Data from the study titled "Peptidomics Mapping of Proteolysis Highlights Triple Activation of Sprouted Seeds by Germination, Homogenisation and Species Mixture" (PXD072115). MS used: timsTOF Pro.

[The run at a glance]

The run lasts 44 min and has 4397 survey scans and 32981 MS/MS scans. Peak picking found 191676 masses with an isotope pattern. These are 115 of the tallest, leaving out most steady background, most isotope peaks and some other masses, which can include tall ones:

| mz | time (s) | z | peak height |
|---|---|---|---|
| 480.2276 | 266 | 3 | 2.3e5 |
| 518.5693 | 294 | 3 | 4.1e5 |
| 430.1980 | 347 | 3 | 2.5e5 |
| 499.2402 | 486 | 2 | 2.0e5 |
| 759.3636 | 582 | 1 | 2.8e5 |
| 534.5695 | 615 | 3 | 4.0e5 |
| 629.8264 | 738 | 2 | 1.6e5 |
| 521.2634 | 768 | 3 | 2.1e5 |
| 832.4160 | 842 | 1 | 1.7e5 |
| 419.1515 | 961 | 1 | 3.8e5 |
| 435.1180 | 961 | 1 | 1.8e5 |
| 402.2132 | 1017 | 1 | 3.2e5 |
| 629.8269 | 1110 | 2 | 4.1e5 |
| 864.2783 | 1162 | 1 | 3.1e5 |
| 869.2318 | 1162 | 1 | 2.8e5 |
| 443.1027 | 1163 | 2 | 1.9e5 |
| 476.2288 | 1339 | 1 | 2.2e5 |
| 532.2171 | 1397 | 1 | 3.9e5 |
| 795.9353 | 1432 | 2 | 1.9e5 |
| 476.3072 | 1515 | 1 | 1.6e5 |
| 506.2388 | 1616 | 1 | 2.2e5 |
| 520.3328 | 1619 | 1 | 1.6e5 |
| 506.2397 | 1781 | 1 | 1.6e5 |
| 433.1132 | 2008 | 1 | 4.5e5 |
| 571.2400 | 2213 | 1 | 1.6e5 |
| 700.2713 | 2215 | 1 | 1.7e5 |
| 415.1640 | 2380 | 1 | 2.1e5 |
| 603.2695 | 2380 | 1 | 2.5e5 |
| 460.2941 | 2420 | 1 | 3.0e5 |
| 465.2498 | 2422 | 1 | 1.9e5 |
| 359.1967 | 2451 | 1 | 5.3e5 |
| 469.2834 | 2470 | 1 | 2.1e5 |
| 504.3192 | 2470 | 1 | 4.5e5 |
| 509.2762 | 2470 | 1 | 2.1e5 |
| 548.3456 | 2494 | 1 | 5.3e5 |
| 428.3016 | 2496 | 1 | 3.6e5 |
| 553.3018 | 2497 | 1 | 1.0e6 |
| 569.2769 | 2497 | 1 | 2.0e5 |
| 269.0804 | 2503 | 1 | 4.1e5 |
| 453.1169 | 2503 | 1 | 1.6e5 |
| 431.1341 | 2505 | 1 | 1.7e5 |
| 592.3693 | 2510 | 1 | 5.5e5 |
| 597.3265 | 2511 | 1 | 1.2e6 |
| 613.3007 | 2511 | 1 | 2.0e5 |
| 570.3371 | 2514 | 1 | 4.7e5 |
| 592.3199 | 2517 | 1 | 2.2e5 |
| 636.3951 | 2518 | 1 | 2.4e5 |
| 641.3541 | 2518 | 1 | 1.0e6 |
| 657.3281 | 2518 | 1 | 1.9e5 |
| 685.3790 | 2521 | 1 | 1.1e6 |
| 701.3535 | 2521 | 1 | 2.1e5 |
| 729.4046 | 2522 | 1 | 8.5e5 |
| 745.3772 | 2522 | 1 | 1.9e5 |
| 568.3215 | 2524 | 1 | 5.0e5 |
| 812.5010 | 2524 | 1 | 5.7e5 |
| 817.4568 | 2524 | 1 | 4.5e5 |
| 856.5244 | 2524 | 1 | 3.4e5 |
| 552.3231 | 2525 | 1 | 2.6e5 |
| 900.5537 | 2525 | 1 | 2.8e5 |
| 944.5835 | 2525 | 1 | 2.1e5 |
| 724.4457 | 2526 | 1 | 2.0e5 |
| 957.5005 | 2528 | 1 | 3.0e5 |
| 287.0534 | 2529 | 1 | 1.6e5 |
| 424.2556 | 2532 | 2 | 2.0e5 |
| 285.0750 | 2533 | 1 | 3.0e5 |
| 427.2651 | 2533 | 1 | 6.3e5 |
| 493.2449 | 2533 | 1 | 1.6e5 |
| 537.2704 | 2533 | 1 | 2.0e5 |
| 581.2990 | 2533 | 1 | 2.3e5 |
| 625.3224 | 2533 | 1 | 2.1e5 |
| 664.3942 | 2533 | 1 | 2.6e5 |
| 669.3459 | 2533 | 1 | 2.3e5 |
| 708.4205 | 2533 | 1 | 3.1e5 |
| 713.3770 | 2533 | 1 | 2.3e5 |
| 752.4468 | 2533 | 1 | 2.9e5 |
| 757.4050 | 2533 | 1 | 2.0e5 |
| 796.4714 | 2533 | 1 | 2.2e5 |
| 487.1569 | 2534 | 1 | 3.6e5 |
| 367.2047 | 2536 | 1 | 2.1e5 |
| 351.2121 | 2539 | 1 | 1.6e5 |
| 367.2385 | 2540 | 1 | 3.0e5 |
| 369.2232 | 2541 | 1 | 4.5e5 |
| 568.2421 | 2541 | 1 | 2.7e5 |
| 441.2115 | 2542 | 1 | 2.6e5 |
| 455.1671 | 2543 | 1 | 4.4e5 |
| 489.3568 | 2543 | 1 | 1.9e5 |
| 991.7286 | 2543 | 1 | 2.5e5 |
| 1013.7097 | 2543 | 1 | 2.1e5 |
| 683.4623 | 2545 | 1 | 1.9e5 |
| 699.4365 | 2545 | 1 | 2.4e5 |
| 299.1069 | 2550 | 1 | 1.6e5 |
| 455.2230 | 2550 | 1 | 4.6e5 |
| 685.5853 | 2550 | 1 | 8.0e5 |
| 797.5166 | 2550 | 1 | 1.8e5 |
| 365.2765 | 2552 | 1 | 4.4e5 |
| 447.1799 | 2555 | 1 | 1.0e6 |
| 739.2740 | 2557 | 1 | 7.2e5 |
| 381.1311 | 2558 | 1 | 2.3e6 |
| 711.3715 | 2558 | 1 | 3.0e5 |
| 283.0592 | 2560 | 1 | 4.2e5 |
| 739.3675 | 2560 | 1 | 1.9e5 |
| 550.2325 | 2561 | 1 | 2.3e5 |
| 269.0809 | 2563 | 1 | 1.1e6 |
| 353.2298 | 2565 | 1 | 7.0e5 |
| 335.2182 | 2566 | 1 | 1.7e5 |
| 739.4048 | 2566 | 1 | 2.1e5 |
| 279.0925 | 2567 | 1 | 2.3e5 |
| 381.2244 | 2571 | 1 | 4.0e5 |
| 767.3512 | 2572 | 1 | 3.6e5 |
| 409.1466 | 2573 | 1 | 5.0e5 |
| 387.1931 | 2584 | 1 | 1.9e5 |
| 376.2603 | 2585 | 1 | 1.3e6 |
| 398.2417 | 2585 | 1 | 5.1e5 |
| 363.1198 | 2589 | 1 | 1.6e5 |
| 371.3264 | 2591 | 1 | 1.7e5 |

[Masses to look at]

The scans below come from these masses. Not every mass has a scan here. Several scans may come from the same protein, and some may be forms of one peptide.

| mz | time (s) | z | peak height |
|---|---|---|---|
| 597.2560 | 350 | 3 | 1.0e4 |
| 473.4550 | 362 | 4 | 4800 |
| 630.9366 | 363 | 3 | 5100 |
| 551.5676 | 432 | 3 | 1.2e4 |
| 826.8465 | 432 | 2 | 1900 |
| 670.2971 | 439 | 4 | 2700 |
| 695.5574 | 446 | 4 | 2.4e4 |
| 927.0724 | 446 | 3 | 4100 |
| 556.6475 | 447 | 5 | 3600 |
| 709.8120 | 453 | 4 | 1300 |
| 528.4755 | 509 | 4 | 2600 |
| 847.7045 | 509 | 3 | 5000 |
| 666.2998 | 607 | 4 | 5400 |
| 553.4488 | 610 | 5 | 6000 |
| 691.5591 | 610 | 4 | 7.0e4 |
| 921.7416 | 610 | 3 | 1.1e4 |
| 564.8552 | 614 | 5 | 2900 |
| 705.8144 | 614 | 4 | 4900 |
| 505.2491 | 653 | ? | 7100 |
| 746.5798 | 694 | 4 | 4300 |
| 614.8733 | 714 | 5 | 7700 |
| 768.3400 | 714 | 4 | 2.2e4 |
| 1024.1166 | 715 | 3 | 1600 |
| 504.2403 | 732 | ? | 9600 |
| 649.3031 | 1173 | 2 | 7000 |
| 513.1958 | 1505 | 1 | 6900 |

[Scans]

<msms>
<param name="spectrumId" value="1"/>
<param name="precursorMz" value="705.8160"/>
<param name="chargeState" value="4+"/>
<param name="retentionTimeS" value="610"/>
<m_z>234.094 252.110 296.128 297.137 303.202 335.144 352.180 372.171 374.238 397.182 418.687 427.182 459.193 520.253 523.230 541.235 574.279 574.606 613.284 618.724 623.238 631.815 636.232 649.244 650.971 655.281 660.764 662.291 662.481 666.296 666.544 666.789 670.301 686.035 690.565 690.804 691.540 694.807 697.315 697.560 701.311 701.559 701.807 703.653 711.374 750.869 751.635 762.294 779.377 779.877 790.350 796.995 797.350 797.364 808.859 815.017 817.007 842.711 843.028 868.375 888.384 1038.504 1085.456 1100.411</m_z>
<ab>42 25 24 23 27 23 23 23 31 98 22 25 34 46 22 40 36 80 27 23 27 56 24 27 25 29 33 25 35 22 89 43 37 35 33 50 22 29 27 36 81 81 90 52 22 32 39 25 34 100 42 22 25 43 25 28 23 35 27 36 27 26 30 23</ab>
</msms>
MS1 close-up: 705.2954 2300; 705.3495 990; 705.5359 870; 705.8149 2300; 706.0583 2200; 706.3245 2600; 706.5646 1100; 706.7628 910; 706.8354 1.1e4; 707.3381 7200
Proposed sequence: GTHTGSGGGTGDDYGTHNTRGGGGMTGAVGK - fairly confident
Peak assignments:
m/z 303.202: y3
m/z 352.180: y8-17^2+
m/z 374.238: y4
m/z 397.182: b4
m/z 523.230: b6-18
m/z 541.235: b6
m/z 574.279: y18^3+
m/z 623.238: b14-18^2+
m/z 631.815: y14^2+
m/z 650.971: y20^3+
m/z 655.281: b8
m/z 660.764: b15^2+
m/z 666.296: y29^4+
m/z 701.311: prec-18^4+
m/z 701.559: prec-17^4+
m/z 701.807: prec-17^4+ M+1
m/z 703.653: y22^3+
m/z 750.869: y16^2+
m/z 779.377: y17^2+
m/z 1100.411: b13

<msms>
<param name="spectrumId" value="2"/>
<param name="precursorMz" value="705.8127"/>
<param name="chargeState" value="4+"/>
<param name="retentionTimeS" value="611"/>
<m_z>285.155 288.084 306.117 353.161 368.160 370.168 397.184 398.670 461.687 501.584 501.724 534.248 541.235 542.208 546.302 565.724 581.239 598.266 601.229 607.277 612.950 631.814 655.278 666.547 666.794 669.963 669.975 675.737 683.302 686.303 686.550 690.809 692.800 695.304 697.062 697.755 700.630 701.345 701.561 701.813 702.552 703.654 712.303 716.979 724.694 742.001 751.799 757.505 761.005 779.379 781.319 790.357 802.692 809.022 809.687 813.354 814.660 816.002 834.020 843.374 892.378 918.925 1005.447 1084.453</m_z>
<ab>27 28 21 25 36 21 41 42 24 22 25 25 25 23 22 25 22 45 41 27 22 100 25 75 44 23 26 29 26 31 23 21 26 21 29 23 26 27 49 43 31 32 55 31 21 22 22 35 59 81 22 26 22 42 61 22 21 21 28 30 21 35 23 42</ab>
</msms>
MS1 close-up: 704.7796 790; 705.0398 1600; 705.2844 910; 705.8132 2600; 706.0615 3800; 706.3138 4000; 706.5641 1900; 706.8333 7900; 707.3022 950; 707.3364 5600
The same precursor as scan 1 and at about the same time. The peaks in common include scan 1's b4, b6, b8, y14^2+, y17^2+ and y22^3+.
Proposed sequence: GTHTGSGGGTGDDYGTHNTRGGGGMTGAVGK - fairly confident
Peak assignments:
m/z 285.155: internal-GAVG
m/z 288.084: internal-GDD
m/z 353.161: internal-THN
m/z 397.184: b4
m/z 541.235: b6
m/z 598.266: b7
m/z 631.814: y14^2+
m/z 655.278: b8
m/z 669.975: y21^3+
m/z 701.561: prec-17^4+
m/z 701.813: prec-17^4+ M+1
m/z 703.654: y22^3+
m/z 712.303: b9
m/z 779.379: y17^2+
m/z 813.354: b10

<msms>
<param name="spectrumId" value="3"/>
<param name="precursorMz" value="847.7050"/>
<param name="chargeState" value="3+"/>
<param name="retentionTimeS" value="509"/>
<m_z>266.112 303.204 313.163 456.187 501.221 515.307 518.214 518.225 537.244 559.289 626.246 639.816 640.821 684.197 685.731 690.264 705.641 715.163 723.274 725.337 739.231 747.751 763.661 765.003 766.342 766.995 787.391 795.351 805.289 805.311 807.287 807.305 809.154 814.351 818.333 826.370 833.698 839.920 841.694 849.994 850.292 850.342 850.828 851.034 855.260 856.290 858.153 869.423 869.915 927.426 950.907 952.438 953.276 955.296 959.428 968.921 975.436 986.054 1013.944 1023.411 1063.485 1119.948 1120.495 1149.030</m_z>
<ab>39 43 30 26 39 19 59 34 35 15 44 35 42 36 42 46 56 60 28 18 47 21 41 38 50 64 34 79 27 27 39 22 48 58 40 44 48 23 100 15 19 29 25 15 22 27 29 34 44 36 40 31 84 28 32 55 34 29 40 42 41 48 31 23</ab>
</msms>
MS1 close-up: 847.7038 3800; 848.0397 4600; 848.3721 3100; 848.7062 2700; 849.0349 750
Proposed sequence: TGSGGGTGDDYGTHNTRGGGGM(+15.99)TGAVGK - doubtful
Peak assignments:
m/z 303.204: y3
m/z 518.225: b7
m/z 639.816: y14^2+
m/z 690.264: b9
m/z 787.391: y17^2+
m/z 805.289: b10
m/z 826.370: prec-64^3+
m/z 841.694: prec-18^3+
m/z 975.436: y20-17^2+
m/z 1119.948: b25^2+

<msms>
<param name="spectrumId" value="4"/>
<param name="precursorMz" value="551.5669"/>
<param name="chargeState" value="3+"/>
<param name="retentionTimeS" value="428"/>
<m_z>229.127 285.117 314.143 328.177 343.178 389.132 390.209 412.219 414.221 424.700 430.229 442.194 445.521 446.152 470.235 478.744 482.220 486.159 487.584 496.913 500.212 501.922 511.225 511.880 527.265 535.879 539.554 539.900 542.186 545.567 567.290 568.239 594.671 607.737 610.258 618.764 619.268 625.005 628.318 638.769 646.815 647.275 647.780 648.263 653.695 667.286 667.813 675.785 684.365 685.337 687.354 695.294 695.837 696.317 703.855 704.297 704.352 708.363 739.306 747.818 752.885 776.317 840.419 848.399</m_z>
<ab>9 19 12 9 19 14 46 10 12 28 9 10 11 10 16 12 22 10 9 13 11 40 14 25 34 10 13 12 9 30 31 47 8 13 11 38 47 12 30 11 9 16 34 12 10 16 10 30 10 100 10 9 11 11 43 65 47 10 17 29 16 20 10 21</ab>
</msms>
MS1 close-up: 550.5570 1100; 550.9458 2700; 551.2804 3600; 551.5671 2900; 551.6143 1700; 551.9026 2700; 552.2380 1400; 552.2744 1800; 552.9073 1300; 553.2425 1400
Proposed sequence: TGSGGGTGDDYGTHNTR - confident
Peak assignments:
m/z 285.117: b4-18
m/z 343.178: y6^2+
m/z 389.132: internal-TGDD
m/z 390.209: y3
m/z 424.700: y7^2+
m/z 482.220: y8^2+
m/z 500.212: b7-18
m/z 527.265: y4
m/z 545.567: prec-18^3+
m/z 568.239: y10^2+
m/z 610.258: y11-17^2+
m/z 618.764: y11^2+
m/z 619.268: y11^2+ M+1
m/z 628.318: y5
m/z 638.769: y12-17^2+
m/z 647.275: y12^2+
m/z 675.785: y13^2+
m/z 685.337: y6
m/z 695.294: y14-18^2+
m/z 704.297: y14^2+
m/z 739.306: y15-17^2+
m/z 747.818: y15^2+
m/z 776.317: y16^2+
m/z 848.399: y7

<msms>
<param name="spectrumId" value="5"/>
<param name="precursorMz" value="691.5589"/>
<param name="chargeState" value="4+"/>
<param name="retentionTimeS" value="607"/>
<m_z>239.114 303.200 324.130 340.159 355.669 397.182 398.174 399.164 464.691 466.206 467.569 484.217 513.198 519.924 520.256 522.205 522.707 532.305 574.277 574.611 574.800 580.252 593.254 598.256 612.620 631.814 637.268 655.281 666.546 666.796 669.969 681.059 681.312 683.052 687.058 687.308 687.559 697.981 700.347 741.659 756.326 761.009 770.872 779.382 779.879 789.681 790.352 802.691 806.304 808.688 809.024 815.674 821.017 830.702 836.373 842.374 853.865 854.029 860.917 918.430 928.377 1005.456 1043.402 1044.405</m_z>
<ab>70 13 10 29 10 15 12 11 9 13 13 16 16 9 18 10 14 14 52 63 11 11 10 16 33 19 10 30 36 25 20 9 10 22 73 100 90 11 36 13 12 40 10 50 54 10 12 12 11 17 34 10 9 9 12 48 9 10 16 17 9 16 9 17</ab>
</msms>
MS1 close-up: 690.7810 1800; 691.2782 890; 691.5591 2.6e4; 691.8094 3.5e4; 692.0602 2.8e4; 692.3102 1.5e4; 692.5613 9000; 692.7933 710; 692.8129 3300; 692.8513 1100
Against scan 2, this peptide measures about 57.02 Da lighter. The peaks in common include that scan's y14^2+, y17^2+ and y21^3+. Shifted by that mass: scan 2's b6 to 484.217 (b5 here), b8 to 598.256 (b7 here), b9 to 655.281 (b8 here), b10 to 756.326 (b9 here).
Proposed sequence: THTGSGGGTGDDYGTHNTRGGGGMTGAVGK - confident
Peak assignments:
m/z 239.114: b2
m/z 303.200: y3
m/z 340.159: b3
m/z 397.182: b4
m/z 398.174: b10-18^2+
m/z 464.691: b11^2+
m/z 466.206: b5-18
m/z 484.217: b5
m/z 513.198: b12-18^2+
m/z 519.924: y17^3+
m/z 522.205: b12^2+
m/z 532.305: y6
m/z 574.277: y18^3+
m/z 574.611: y18^3+ M+1
m/z 574.800: y13^2+
m/z 580.252: b7-18
m/z 598.256: b7
m/z 612.620: y19^3+
m/z 631.814: y14^2+
m/z 637.268: b8-18
m/z 655.281: b8
m/z 669.969: y21^3+
m/z 687.058: prec-18^4+
m/z 687.308: prec-17^4+
m/z 687.559: prec-17^4+ M+1
m/z 700.347: y15^2+
m/z 741.659: y24^3+
m/z 756.326: b9
m/z 770.872: y17-17^2+
m/z 779.382: y17^2+
m/z 779.879: y17^2+ M+1
m/z 789.681: y26^3+
m/z 808.688: y27^3+
m/z 809.024: y27^3+ M+1
m/z 821.017: b27^3+
m/z 842.374: y28^3+
m/z 854.029: b28^3+
m/z 860.917: y18^2+
m/z 918.430: y19^2+
m/z 928.377: b11
m/z 1043.402: b12

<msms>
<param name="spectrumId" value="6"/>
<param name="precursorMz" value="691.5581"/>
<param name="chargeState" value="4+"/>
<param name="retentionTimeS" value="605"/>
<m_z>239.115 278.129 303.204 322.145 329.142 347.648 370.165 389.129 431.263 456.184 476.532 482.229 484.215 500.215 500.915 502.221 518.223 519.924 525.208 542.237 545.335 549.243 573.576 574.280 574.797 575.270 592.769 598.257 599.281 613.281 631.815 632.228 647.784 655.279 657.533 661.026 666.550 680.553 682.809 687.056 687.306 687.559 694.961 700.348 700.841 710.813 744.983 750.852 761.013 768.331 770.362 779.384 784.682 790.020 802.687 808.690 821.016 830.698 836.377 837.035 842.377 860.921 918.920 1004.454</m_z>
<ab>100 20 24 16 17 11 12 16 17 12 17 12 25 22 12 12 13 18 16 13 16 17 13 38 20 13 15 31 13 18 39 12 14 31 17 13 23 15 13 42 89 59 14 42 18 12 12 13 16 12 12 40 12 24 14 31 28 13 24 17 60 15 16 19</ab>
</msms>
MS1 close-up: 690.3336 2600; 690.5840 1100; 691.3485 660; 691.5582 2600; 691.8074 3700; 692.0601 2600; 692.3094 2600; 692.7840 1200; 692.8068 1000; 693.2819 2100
Same precursor as scan 5 and at about the same time. Shared peaks include scan 5's y14^2+, y15^2+, y17^2+, y17^3+, y18^2+, y18^3+, y27^3+ and y28^3+.
Proposed sequence: THTGSGGGTGDDYGTHNTRGGGGMTGAVGK - fairly confident
Peak assignments:
m/z 239.115: b2
m/z 303.204: y3
m/z 389.129: internal-TGDD
m/z 431.263: y5
m/z 484.215: b5
m/z 500.915: y16^3+
m/z 519.924: y17^3+
m/z 574.280: y18^3+
m/z 574.797: y13^2+
m/z 598.257: b7
m/z 631.815: y14^2+
m/z 655.279: b8
m/z 687.056: prec-18^4+
m/z 687.306: prec-17^4+
m/z 687.559: prec-17^4+ M+1
m/z 700.348: y15^2+
m/z 779.384: y17^2+
m/z 808.690: y27^3+
m/z 821.016: b27^3+
m/z 842.377: y28^3+
m/z 860.921: y18^2+
m/z 1004.454: y21^2+

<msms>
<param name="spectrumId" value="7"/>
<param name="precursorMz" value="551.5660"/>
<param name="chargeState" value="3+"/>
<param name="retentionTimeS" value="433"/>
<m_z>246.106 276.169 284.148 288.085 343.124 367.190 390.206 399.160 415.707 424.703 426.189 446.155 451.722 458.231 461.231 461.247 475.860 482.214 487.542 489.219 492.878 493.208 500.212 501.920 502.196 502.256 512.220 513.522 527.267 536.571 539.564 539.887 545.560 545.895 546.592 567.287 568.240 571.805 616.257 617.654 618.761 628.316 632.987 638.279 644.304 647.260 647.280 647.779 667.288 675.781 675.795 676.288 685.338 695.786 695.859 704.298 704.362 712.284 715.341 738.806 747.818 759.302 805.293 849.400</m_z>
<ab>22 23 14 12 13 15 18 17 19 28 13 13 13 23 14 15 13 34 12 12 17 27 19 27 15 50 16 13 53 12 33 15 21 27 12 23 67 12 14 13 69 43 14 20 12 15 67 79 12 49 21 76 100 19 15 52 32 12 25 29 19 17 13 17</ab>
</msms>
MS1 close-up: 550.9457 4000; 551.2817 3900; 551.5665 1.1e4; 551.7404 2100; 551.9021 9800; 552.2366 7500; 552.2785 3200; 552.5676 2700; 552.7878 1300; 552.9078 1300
The same precursor as scan 4 and at about the same time. Recurring here: that scan's y7^2+, y8^2+, y10^2+, y11^2+, y12^2+, y13^2+, y14^2+ and y15^2+.
Proposed sequence: TGSGGGTGDDYGTHNTR - confident
Peak assignments:
m/z 246.106: b3
m/z 276.169: y2
m/z 390.206: y3
m/z 399.160: b6-18
m/z 415.707: y7-18^2+
m/z 424.703: y7^2+
m/z 482.214: y8^2+
m/z 500.212: b7-18
m/z 527.267: y4
m/z 545.560: prec-18^3+
m/z 545.895: prec-17^3+
m/z 568.240: y10^2+
m/z 618.761: y11^2+
m/z 628.316: y5
m/z 638.279: y12-18^2+
m/z 647.280: y12^2+
m/z 647.779: y12^2+ M+1
m/z 675.781: y13^2+
m/z 676.288: y13^2+ M+1
m/z 685.338: y6
m/z 695.786: y14-17^2+
m/z 704.298: y14^2+
m/z 738.806: y15-18^2+
m/z 747.818: y15^2+
m/z 805.293: b10

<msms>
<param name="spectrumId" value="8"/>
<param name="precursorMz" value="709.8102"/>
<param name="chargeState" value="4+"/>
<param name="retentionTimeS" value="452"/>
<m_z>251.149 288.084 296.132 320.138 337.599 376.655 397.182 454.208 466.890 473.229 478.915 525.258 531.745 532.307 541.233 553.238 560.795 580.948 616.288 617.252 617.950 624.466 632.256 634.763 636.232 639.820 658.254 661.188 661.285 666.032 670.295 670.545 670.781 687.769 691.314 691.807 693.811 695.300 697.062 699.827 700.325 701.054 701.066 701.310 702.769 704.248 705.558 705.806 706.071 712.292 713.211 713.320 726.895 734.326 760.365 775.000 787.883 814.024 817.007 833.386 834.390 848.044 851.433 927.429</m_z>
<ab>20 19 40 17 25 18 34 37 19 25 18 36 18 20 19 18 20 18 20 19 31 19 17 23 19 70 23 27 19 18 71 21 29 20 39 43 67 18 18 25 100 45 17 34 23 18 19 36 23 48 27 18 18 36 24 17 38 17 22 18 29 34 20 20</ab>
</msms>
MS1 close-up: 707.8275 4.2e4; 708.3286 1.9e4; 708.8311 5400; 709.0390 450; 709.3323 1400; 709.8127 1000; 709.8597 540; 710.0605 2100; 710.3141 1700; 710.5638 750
Against scan 1, the neutral mass is about 15.98 Da heavier. The peaks in common include that scan's b4 and b6. Shifted by that mass, divided by the ion's charge: that scan's y29^4+ to 670.295.
Proposed sequence: GTHTGSGGGTGDDYGTHNTRGGGGM(+15.99)TGAVGK - leaning
Peak assignments:
m/z 288.084: internal-GDD
m/z 296.132: b3
m/z 397.182: b4
m/z 454.208: b5
m/z 525.258: y17^3+
m/z 532.307: y6
m/z 541.233: b6
m/z 617.950: y19^3+
m/z 632.256: b14^2+
m/z 639.820: y14^2+
m/z 670.295: y29^4+
m/z 670.545: y29^4+ M+1
m/z 693.811: prec-64^4+
m/z 699.827: y15-17^2+
m/z 705.558: prec-17^4+
m/z 705.806: prec-17^4+ M+1
m/z 712.292: b9
m/z 814.024: y27^3+
m/z 833.386: y10-17

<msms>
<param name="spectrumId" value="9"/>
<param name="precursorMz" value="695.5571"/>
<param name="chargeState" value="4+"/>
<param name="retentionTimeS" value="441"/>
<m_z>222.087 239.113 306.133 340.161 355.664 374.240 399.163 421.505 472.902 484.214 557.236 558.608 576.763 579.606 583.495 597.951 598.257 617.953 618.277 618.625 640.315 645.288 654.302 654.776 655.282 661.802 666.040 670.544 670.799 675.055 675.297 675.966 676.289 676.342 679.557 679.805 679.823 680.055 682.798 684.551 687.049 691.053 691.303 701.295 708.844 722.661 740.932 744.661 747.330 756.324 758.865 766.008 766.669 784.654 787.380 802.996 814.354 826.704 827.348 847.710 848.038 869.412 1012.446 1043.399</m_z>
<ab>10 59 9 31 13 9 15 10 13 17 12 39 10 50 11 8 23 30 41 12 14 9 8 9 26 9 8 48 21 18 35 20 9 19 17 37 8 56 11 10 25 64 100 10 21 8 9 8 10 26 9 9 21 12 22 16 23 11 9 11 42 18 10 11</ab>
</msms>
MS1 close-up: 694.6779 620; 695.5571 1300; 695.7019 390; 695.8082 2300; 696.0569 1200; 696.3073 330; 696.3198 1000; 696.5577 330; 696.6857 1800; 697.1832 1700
Relative to scan 5, the neutral mass is about 15.99 Da heavier. Shared peaks include that scan's b2, b3, b5, b7, b8, b9 and b12. Shifted by that mass, divided by the ion's charge: scan 5's y17^2+ to 787.380, y18^3+ to 579.606, y19^3+ to 617.953, y21^3+ to 675.297, y28^3+ to 847.710.
Proposed sequence: THTGSGGGTGDDYGTHNTRGGGGM(+15.99)TGAVGK - fairly confident
Peak assignments:
m/z 239.113: b2
m/z 340.161: b3
m/z 374.240: y4
m/z 484.214: b5
m/z 579.606: y18^3+
m/z 598.257: b7
m/z 617.953: y19^3+
m/z 655.282: b8
m/z 675.297: y21^3+
m/z 679.557: prec-64^4+
m/z 679.805: prec-64^4+ M+1
m/z 680.055: prec-64^4+ M+2
m/z 691.053: prec-18^4+
m/z 691.303: prec-17^4+
m/z 756.324: b9
m/z 758.865: y16^2+
m/z 766.008: y25^3+
m/z 787.380: y17^2+
m/z 847.710: y28^3+
m/z 1012.446: y21^2+
m/z 1043.399: b12

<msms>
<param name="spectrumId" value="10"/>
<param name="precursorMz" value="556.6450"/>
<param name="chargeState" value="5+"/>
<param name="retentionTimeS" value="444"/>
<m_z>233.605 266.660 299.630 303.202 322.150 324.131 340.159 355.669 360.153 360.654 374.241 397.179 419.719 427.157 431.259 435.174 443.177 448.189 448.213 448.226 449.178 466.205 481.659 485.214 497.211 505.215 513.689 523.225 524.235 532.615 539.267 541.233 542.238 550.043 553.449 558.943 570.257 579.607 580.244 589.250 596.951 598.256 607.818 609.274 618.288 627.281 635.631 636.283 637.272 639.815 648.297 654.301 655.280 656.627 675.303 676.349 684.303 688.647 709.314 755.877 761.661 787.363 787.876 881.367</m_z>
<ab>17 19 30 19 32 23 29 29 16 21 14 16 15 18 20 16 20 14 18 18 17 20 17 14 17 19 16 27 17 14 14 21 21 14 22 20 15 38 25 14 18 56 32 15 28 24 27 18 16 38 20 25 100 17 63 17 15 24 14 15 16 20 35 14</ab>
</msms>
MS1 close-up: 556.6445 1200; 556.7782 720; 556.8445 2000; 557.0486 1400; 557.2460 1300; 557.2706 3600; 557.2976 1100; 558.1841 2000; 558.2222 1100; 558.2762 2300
The same neutral mass as scan 9, at another charge and at about the same time. The peaks in common include that scan's b3, b7, b8, y4, y17^2+, y18^3+ and y21^3+.
Proposed sequence: THTGSGGGTGDDYGTHNTRGGGGM(+15.99)TGAVGK - fairly confident
Peak assignments:
m/z 233.605: b5-18^2+
m/z 266.660: y6^2+
m/z 299.630: b7^2+
m/z 303.202: y3
m/z 322.150: b3-18
m/z 340.159: b3
m/z 374.241: y4
m/z 397.179: b4
m/z 431.259: y5
m/z 466.205: b5-18
m/z 523.225: b6-18
m/z 541.233: b6
m/z 570.257: a7
m/z 579.607: y18^3+
m/z 580.244: b7-18
m/z 598.256: b7
m/z 607.818: y14-64^2+
m/z 627.281: a8
m/z 637.272: b8-18
m/z 639.815: y14^2+
m/z 655.280: b8
m/z 675.303: y21^3+
m/z 787.363: y17^2+

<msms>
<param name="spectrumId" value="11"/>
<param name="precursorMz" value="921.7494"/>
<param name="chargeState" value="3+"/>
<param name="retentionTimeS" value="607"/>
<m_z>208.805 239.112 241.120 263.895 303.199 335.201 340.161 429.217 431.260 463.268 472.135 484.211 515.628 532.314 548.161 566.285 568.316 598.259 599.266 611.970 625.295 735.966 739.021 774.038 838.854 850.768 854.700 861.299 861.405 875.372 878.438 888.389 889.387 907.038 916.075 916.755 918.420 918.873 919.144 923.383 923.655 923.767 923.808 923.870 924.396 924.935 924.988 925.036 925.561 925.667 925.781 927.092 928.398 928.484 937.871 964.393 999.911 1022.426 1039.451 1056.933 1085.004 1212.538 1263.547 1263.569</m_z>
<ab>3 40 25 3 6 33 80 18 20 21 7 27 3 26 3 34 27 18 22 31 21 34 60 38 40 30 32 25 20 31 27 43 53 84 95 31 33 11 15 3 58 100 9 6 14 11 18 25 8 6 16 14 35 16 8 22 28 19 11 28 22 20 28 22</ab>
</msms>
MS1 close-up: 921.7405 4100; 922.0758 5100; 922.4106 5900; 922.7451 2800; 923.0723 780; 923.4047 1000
Same neutral mass as scan 5, in a different charge state and at about the same time. The peaks in common include scan 5's b2, b3, b5, b7, y3, y6 and y19^2+.
Proposed sequence: THTGSGGGTGDDYGTHNTRGGGGMTGAVGK - fairly confident
Peak assignments:
m/z 239.112: b2
m/z 303.199: y3
m/z 340.161: b3
m/z 429.217: internal-NTRG
m/z 431.260: y5
m/z 484.211: b5
m/z 532.314: y6
m/z 566.285: y13-17^2+
m/z 598.259: b7
m/z 916.075: prec-17^3+
m/z 918.420: y19^2+
m/z 928.398: b19-17^2+
m/z 1022.426: b22^2+
m/z 1212.538: y27^2+

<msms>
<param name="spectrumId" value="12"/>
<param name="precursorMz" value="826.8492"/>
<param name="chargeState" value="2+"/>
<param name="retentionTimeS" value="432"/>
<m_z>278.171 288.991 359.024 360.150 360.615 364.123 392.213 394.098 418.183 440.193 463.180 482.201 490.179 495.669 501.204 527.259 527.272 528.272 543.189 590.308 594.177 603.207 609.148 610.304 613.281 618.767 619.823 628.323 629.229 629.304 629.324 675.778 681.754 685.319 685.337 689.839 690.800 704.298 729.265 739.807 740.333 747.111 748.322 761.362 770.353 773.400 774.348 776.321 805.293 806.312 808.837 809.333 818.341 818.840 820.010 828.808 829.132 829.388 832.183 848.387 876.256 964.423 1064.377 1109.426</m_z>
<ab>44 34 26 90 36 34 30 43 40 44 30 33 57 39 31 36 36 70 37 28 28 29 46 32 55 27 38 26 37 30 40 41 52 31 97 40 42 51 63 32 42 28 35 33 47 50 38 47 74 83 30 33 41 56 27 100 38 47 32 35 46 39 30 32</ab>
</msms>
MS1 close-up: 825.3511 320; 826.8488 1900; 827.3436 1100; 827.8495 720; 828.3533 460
The same neutral mass as scan 4, in a different charge state and at about the same time. The peaks in common include scan 4's y4, y5, y6, y7, y11^2+, y13^2+, y14^2+ and y16^2+.
Proposed sequence: TGSGGGTGDDYGTHNTR - confident
Peak assignments:
m/z 360.150: b5
m/z 527.272: y4
m/z 610.304: y5-18
m/z 618.767: y11^2+
m/z 628.323: y5
m/z 675.778: y13^2+
m/z 685.337: y6
m/z 704.298: y14^2+
m/z 739.807: b16^2+
m/z 776.321: y16^2+
m/z 805.293: b10
m/z 818.341: prec-17^2+
m/z 818.840: prec-17^2+ M+1
m/z 848.387: y7

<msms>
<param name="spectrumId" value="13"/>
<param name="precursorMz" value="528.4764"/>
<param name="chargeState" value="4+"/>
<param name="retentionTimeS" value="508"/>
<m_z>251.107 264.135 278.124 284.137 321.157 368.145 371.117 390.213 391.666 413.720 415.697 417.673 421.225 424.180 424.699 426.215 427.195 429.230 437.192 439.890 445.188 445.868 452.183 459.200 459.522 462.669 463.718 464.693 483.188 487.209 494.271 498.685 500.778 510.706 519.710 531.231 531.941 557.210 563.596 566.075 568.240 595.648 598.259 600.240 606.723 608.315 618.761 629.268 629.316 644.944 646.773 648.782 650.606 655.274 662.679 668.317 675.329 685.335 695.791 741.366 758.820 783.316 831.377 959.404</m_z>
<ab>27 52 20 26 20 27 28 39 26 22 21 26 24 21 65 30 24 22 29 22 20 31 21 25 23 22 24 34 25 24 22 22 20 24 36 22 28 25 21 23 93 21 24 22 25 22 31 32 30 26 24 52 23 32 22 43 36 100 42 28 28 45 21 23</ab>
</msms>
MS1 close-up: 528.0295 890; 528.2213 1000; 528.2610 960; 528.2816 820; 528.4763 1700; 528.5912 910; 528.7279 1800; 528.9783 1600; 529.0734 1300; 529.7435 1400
Compared with scan 4, the neutral mass is about 458.20 Da heavier. Shared peaks include scan 4's y3, y6, y7^2+, y10^2+ and y11^2+.
Proposed sequence: YGTHTGSGGGTGDDYGTHNTR - fairly confident
Peak assignments:
m/z 264.135: y4^2+
m/z 390.213: y3
m/z 415.697: y7-18^2+
m/z 424.699: y7^2+
m/z 459.200: b4
m/z 568.240: y10^2+
m/z 618.761: y11^2+
m/z 668.317: y6-17
m/z 685.335: y6
m/z 695.791: y14-17^2+
m/z 831.377: y7-17

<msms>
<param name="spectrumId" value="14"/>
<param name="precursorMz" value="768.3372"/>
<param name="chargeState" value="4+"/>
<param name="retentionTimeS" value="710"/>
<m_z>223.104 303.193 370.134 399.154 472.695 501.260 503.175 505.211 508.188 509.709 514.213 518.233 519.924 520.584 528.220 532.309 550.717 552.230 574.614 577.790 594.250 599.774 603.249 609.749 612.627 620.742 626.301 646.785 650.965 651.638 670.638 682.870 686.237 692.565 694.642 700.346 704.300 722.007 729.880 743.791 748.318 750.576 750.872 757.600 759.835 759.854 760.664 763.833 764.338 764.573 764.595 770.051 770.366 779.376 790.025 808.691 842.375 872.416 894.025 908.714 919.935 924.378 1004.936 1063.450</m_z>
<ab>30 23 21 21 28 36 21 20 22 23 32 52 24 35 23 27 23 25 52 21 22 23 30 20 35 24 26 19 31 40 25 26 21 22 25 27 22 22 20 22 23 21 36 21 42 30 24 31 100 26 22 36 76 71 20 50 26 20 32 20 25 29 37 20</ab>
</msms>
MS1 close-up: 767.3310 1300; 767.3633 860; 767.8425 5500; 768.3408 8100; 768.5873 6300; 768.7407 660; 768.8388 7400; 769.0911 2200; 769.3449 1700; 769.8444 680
Compared with scan 1, the neutral mass is about 250.08 Da heavier. Shared peaks include that scan's y16^2+, y17^2+ and y20^3+.
Proposed sequence: SYGTHTGSGGGTGDDYGTHNTRGGGGMTGAVGK - fairly confident
Peak assignments:
m/z 223.104: a2
m/z 472.695: b11-18^2+
m/z 519.924: y17^3+
m/z 528.220: b5-18
m/z 532.309: y6
m/z 612.627: y19^3+
m/z 650.965: y20^3+
m/z 700.346: y15^2+
m/z 704.300: b7
m/z 750.872: y16^2+
m/z 760.664: y25^3+
m/z 763.833: prec-18^4+
m/z 770.366: y17-18^2+
m/z 779.376: y17^2+
m/z 808.691: y27^3+
m/z 842.375: y28^3+
m/z 1063.450: b12

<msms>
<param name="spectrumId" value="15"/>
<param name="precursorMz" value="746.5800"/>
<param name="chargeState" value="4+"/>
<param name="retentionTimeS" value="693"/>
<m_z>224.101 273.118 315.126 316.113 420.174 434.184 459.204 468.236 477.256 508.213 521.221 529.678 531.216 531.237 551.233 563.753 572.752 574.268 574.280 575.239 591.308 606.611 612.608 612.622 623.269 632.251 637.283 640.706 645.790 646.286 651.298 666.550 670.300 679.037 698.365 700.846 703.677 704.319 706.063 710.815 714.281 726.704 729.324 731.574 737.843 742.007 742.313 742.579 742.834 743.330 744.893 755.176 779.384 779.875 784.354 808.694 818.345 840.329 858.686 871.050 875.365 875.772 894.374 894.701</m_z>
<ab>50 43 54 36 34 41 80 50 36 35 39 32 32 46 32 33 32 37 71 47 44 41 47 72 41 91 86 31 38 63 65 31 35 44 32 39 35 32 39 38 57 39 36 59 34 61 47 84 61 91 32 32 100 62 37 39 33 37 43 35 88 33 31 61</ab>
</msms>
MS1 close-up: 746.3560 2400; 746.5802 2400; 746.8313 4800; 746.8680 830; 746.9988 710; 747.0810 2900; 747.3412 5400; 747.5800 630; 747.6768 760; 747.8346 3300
Against scan 14, this peptide measures about 87.03 Da lighter. Shared peaks include scan 14's y17^2+, y19^3+ and y27^3+.
Proposed sequence: YGTHTGSGGGTGDDYGTHNTRGGGGMTGAVGK - fairly confident
Peak assignments:
m/z 273.118: internal-GGGT
m/z 459.204: b4
m/z 508.213: b12-18^2+
m/z 574.280: y18^3+
m/z 612.622: y19^3+
m/z 632.251: b14^2+
m/z 779.384: y17^2+
m/z 808.694: y27^3+
m/z 818.345: b9
m/z 875.365: b10
m/z 894.374: b29^3+
m/z 894.701: b29^3+ M+1

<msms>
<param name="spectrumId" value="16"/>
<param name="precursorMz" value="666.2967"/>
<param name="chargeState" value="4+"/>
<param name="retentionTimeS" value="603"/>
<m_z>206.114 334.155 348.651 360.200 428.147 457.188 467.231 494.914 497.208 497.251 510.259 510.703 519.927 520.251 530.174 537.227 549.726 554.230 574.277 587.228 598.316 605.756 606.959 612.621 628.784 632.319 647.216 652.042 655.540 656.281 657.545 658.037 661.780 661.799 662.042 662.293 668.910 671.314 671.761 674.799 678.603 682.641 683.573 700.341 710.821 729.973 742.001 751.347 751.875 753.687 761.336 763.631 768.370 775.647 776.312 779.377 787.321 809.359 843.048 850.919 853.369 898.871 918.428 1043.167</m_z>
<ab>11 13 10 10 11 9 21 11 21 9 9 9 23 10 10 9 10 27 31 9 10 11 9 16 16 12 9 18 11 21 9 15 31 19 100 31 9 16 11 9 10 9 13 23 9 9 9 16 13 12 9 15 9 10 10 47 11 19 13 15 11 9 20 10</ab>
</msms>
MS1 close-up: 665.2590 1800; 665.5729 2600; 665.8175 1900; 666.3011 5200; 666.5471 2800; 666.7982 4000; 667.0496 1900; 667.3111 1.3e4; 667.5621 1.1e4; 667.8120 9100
Compared with scan 6, the neutral mass is about 101.05 Da lighter. Recurring here: that scan's y15^2+, y17^2+, y17^3+ and y18^3+. Moved by the same mass, divided by the ion's charge: that scan's b7 to 497.208 (b6 here), b8 to 554.230 (b7 here), b27^3+ to 787.321 (b26^3+ here), y16^3+ to 467.231 (y15^3+ here).
Proposed sequence: HTGSGGGTGDDYGTHNTRGGGGMTGAVGK - fairly confident
Peak assignments:
m/z 467.231: y15^3+
m/z 497.208: b6
m/z 519.927: y17^3+
m/z 554.230: b7
m/z 574.277: y18^3+
m/z 612.621: y19^3+
m/z 661.799: prec-18^4+
m/z 662.042: prec-17^4+
m/z 662.293: prec-17^4+ M+1
m/z 700.341: y15^2+
m/z 779.377: y17^2+
m/z 787.321: b26^3+
m/z 918.428: y19^2+

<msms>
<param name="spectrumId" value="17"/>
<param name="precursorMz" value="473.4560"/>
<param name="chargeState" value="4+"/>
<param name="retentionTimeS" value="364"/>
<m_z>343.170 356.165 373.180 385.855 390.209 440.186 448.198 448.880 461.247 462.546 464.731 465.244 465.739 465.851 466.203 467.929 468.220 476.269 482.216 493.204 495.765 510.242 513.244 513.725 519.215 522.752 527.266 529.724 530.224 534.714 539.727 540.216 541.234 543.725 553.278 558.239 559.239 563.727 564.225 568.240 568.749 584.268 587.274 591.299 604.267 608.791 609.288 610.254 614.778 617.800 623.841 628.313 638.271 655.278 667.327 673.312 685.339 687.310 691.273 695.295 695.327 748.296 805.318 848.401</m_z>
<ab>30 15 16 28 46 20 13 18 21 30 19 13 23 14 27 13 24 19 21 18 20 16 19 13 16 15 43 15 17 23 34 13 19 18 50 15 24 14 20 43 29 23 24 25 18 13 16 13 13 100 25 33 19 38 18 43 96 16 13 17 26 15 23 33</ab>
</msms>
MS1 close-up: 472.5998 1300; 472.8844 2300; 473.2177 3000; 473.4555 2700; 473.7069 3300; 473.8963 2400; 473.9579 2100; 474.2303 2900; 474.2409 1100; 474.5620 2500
Relative to scan 13, this peptide measures about 220.08 Da lighter. Shared peaks include scan 13's y3, y6 and y10^2+.
Proposed sequence: THTGSGGGTGDDYGTHNTR - confident
Peak assignments:
m/z 343.170: y6^2+
m/z 373.180: y3-17
m/z 390.209: y3
m/z 466.203: b5-18
m/z 482.216: y8^2+
m/z 510.242: y4-17
m/z 513.244: a6
m/z 527.266: y4
m/z 539.727: y9^2+
m/z 541.234: b6
m/z 559.239: y10-18^2+
m/z 568.240: y10^2+
m/z 610.254: y11-17^2+
m/z 628.313: y5
m/z 638.271: y12-18^2+
m/z 655.278: b8
m/z 667.327: y6-18
m/z 685.339: y6
m/z 695.295: y14-18^2+
m/z 848.401: y7

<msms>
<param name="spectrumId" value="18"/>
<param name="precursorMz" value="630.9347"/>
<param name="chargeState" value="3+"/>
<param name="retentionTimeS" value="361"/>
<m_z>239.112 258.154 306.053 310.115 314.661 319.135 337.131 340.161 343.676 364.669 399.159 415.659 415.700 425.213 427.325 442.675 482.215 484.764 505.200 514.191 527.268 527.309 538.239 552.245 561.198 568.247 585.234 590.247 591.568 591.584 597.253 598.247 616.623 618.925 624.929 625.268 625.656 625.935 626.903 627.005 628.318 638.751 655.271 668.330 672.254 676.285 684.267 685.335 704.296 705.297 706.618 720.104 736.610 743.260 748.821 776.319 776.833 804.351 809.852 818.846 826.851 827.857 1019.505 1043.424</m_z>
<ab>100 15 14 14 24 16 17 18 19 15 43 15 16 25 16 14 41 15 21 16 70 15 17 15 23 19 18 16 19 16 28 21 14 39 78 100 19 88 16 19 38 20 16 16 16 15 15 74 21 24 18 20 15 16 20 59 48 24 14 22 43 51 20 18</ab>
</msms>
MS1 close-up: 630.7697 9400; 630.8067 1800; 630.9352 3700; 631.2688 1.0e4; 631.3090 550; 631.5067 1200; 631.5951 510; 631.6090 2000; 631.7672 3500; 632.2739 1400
Same neutral mass as scan 17, at another charge and at about the same time. The peaks in common include scan 17's b8, y4, y5, y6, y8^2+ and y10^2+.
Proposed sequence: THTGSGGGTGDDYGTHNTR - confident
Peak assignments:
m/z 239.112: b2
m/z 258.154: y2-18
m/z 314.661: y5^2+
m/z 319.135: b8-18^2+
m/z 340.161: b3
m/z 415.700: y7-18^2+
m/z 482.215: y8^2+
m/z 527.268: y4
m/z 568.247: y10^2+
m/z 597.253: y18^3+
m/z 598.247: b7
m/z 624.929: prec-18^3+
m/z 625.268: prec-17^3+
m/z 628.318: y5
m/z 638.751: y12-17^2+
m/z 655.271: b8
m/z 685.335: y6
m/z 704.296: y14^2+
m/z 776.319: y16^2+
m/z 826.851: y17^2+

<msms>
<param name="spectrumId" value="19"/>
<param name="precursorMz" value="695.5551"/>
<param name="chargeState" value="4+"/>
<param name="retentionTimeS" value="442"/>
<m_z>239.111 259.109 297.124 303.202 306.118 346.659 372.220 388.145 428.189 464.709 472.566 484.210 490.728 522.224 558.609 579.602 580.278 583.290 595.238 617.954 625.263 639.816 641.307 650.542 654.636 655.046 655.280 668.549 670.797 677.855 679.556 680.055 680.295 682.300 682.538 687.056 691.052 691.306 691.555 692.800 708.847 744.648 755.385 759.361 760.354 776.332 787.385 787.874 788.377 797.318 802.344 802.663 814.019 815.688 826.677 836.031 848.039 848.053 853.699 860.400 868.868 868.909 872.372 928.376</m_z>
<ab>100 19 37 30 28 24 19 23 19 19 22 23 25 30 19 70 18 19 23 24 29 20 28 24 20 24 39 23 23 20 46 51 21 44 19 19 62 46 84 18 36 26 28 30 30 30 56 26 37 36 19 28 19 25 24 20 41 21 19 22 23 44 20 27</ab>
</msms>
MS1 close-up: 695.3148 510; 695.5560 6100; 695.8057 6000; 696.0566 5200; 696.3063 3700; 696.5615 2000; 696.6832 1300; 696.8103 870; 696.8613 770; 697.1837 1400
The same neutral mass as scan 10, at another charge and at about the same time. The peaks in common include scan 10's b8, y3, y14^2+ and y18^3+.
Proposed sequence: THTGSGGGTGDDYGTHNTRGGGGM(+15.99)TGAVGK - fairly confident
Peak assignments:
m/z 239.111: b2
m/z 303.202: y3
m/z 472.566: y15^3+
m/z 484.210: b5
m/z 579.602: y18^3+
m/z 617.954: y19^3+
m/z 639.816: y14^2+
m/z 655.280: b8
m/z 679.556: prec-64^4+
m/z 691.052: prec-18^4+
m/z 691.306: prec-17^4+
m/z 691.555: prec-17^4+ M+1
m/z 787.385: y17^2+
m/z 802.663: b26^3+
m/z 814.019: y27^3+
m/z 860.400: y18-17^2+
m/z 868.909: y18^2+
m/z 928.376: b11

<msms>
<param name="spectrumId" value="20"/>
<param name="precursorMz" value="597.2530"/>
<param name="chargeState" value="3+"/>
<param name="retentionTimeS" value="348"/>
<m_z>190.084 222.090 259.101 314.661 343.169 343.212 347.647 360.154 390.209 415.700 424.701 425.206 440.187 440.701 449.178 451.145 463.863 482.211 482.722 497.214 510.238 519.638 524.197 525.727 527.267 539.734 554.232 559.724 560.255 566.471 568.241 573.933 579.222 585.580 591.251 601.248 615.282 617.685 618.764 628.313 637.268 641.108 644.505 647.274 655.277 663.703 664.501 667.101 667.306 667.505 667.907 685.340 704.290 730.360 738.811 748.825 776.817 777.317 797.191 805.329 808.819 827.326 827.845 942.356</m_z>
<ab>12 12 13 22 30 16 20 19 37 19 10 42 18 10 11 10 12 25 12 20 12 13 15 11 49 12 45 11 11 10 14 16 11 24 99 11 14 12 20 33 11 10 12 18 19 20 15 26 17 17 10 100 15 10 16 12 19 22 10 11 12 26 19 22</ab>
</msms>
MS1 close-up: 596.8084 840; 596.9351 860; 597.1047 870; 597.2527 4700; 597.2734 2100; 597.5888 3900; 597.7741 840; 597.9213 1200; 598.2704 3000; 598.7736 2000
Against scan 18, this peptide measures about 101.05 Da lighter. The peaks in common include scan 18's y4, y5, y5^2+, y6, y8^2+, y10^2+ and y14^2+. Shifted by that mass: that scan's b7 to 497.214 (b6 here), b8 to 554.232 (b7 here).
Proposed sequence: HTGSGGGTGDDYGTHNTR - confident
Peak assignments:
m/z 259.101: internal-GSGG
m/z 314.661: y5^2+
m/z 343.169: y6^2+
m/z 347.647: b9-18^2+
m/z 390.209: y3
m/z 415.700: y7-18^2+
m/z 424.701: y7^2+
m/z 440.187: b5
m/z 451.145: internal-GDDY
m/z 482.211: y8^2+
m/z 497.214: b6
m/z 510.238: y4-17
m/z 527.267: y4
m/z 539.734: y9^2+
m/z 554.232: b7
m/z 559.724: y10-17^2+
m/z 568.241: y10^2+
m/z 591.251: prec-18^3+
m/z 618.764: y11^2+
m/z 628.313: y5
m/z 637.268: b8-18
m/z 647.274: y12^2+
m/z 655.277: b8
m/z 685.340: y6
m/z 704.290: y14^2+
m/z 738.811: y15-18^2+
m/z 827.326: b10
m/z 942.356: b11

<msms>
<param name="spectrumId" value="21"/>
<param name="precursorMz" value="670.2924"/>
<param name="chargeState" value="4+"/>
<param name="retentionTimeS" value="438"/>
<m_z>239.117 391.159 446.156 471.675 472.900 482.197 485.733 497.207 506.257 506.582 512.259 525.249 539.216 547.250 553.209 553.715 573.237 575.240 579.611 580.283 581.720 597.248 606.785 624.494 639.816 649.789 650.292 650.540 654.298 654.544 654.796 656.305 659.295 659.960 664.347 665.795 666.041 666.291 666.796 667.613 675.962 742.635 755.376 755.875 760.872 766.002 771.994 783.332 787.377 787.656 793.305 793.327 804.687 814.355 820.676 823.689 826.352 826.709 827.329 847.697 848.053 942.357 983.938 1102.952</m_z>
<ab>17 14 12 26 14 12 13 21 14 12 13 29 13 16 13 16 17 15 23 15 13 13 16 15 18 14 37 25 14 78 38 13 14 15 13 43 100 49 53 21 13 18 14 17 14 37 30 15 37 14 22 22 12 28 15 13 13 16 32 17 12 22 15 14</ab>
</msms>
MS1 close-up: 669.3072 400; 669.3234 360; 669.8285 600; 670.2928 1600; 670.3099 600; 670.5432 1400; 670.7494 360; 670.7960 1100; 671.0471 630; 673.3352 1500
Against scan 16, the neutral mass is about 15.98 Da heavier. Recurring here: scan 16's b6. Shifted by that mass, divided by the ion's charge: that scan's y17^2+ to 787.377, y17^3+ to 525.249, y18^3+ to 579.611.
Proposed sequence: HTGSGGGTGDDYGTHNTRGGGGM(+15.99)TGAVGK - fairly confident
Peak assignments:
m/z 239.117: b2
m/z 471.675: b11^2+
m/z 497.207: b6
m/z 506.257: y16^3+
m/z 525.249: y17^3+
m/z 539.216: b17^3+
m/z 553.209: b12^2+
m/z 553.715: b12^2+ M+1
m/z 579.611: y18^3+
m/z 581.720: b13^2+
m/z 639.816: y14^2+
m/z 654.298: prec-64^4+
m/z 656.305: y20^3+
m/z 665.795: prec-18^4+
m/z 666.041: prec-17^4+
m/z 666.291: prec-17^4+ M+1
m/z 755.376: y17-64^2+
m/z 755.875: y17-64^2+ M+1
m/z 766.002: y25^3+
m/z 787.377: y17^2+
m/z 827.329: b10
m/z 847.697: y28^3+
m/z 942.357: b11
m/z 983.938: y20^2+

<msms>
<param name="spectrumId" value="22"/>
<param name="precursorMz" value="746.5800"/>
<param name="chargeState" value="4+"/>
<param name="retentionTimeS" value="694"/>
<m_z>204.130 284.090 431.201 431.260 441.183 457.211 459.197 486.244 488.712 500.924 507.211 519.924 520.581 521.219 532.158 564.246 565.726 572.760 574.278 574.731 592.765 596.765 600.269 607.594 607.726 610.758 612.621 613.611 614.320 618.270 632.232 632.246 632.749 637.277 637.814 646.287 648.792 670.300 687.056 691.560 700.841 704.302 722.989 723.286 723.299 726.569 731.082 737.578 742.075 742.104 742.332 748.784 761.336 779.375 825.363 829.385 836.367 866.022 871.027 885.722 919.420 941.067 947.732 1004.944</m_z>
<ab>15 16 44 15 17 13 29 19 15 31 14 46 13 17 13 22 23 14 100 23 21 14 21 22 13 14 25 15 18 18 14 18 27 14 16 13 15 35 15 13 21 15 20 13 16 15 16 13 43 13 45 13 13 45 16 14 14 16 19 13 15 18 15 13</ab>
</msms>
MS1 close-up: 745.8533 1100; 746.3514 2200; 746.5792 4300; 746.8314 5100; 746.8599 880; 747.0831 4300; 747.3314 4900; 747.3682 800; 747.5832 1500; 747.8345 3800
The same precursor as scan 15 and at about the same time. Recurring here: that scan's b4, b14^2+, y17^2+, y18^3+ and y19^3+.
Proposed sequence: YGTHTGSGGGTGDDYGTHNTRGGGGMTGAVGK - fairly confident
Peak assignments:
m/z 431.201: a4
m/z 431.260: y5
m/z 441.183: b4-18
m/z 459.197: b4
m/z 488.712: b11^2+
m/z 500.924: y16^3+
m/z 519.924: y17^3+
m/z 565.726: b13-18^2+
m/z 574.278: y18^3+
m/z 574.731: b13^2+
m/z 612.621: y19^3+
m/z 632.246: b14^2+
m/z 632.749: b14^2+ M+1
m/z 691.560: y30^4+
m/z 704.302: b7
m/z 742.075: prec-18^4+
m/z 742.332: prec-17^4+
m/z 761.336: b8
m/z 779.375: y17^2+

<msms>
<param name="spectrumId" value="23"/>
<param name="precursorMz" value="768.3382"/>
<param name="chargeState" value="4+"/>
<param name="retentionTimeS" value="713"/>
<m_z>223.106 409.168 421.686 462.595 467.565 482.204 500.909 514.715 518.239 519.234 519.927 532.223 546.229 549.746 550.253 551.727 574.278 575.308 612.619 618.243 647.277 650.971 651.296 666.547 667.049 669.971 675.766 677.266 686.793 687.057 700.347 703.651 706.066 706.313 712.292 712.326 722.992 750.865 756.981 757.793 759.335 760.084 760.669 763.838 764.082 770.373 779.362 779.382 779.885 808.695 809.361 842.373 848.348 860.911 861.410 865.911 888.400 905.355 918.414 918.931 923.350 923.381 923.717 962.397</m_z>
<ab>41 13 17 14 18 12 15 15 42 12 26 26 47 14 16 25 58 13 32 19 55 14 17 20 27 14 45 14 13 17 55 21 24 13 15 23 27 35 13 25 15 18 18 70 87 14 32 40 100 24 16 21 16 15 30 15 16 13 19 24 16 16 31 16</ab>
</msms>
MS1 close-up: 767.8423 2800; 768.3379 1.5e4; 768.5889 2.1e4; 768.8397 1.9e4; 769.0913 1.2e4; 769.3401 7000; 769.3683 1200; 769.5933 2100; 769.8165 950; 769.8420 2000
The same precursor as scan 14 and at about the same time. Recurring here: scan 14's y16^2+, y17^2+, y17^3+, y19^3+, y20^3+, y25^3+, y27^3+ and y28^3+.
Proposed sequence: SYGTHTGSGGGTGDDYGTHNTRGGGGMTGAVGK - fairly confident
Peak assignments:
m/z 223.106: a2
m/z 409.168: b4
m/z 500.909: y16^3+
m/z 518.239: a5
m/z 519.927: y17^3+
m/z 532.223: b12^2+
m/z 546.229: b5
m/z 551.727: b13-18^2+
m/z 574.278: y18^3+
m/z 612.619: y19^3+
m/z 618.243: b14^2+
m/z 647.277: b6
m/z 650.971: y20^3+
m/z 669.971: y21^3+
m/z 675.766: b15^2+
m/z 700.347: y15^2+
m/z 703.651: y22^3+
m/z 750.865: y16^2+
m/z 760.669: y25^3+
m/z 763.838: prec-18^4+
m/z 764.082: prec-17^4+
m/z 770.373: y17-18^2+
m/z 779.382: y17^2+
m/z 808.695: y27^3+
m/z 842.373: y28^3+
m/z 848.348: b9
m/z 860.911: y18^2+
m/z 861.410: y18^2+ M+1
m/z 918.414: y19^2+
m/z 923.381: b30^3+
m/z 923.717: b30^3+ M+1
m/z 962.397: b11

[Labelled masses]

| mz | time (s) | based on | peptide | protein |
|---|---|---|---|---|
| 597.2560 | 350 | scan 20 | HTGSGGGTGDDYGTHNTR | DHN |
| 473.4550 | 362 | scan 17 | THTGSGGGTGDDYGTHNTR | DHN |
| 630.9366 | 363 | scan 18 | THTGSGGGTGDDYGTHNTR | DHN |
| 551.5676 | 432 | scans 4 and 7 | TGSGGGTGDDYGTHNTR | DHN |
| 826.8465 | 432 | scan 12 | TGSGGGTGDDYGTHNTR | DHN |
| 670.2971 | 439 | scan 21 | HTGSGGGTGDDYGTHNTRGGGGM(+15.99)TGAVGK | DHN |
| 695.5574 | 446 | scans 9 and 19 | THTGSGGGTGDDYGTHNTRGGGGM(+15.99)TGAVGK | DHN |
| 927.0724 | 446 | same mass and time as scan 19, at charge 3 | THTGSGGGTGDDYGTHNTRGGGGM(+15.99)TGAVGK | DHN |
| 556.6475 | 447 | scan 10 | THTGSGGGTGDDYGTHNTRGGGGM(+15.99)TGAVGK | DHN |
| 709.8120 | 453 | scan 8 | GTHTGSGGGTGDDYGTHNTRGGGGM(+15.99)TGAVGK (uncertain) | DHN, if the peptide is right |
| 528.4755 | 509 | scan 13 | YGTHTGSGGGTGDDYGTHNTR | DHN |
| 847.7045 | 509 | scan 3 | TGSGGGTGDDYGTHNTRGGGGM(+15.99)TGAVGK (only a guess) | DHN, if the peptide is right |
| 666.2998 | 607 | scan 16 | HTGSGGGTGDDYGTHNTRGGGGMTGAVGK | DHN |
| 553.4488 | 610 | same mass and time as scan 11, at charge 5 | THTGSGGGTGDDYGTHNTRGGGGMTGAVGK | DHN |
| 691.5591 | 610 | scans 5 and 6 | THTGSGGGTGDDYGTHNTRGGGGMTGAVGK | DHN |
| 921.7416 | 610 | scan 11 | THTGSGGGTGDDYGTHNTRGGGGMTGAVGK | DHN |
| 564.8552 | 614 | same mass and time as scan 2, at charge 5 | GTHTGSGGGTGDDYGTHNTRGGGGMTGAVGK | DHN |
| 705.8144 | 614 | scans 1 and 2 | GTHTGSGGGTGDDYGTHNTRGGGGMTGAVGK | DHN |
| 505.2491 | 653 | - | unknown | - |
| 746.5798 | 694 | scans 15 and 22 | YGTHTGSGGGTGDDYGTHNTRGGGGMTGAVGK | DHN |
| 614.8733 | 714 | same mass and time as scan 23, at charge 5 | SYGTHTGSGGGTGDDYGTHNTRGGGGMTGAVGK | DHN |
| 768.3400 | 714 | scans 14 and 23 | SYGTHTGSGGGTGDDYGTHNTRGGGGMTGAVGK | DHN |
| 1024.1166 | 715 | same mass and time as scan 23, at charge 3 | SYGTHTGSGGGTGDDYGTHNTRGGGGMTGAVGK | DHN |
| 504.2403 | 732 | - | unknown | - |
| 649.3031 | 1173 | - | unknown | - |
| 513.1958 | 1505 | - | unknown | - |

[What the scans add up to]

- Scans 1, 2, 4, 5, 6, 7, 9, 10, 11, 12, 13, 14, 15, 16, 17, 18, 19, 20, 21, 22 and 23: 9 peptides of Dehydrin DHN3 (DHN, A0A1S2Z0P8). These scans cover residues 71-103 of its 196 residues. Scans 3 and 8 may belong here too.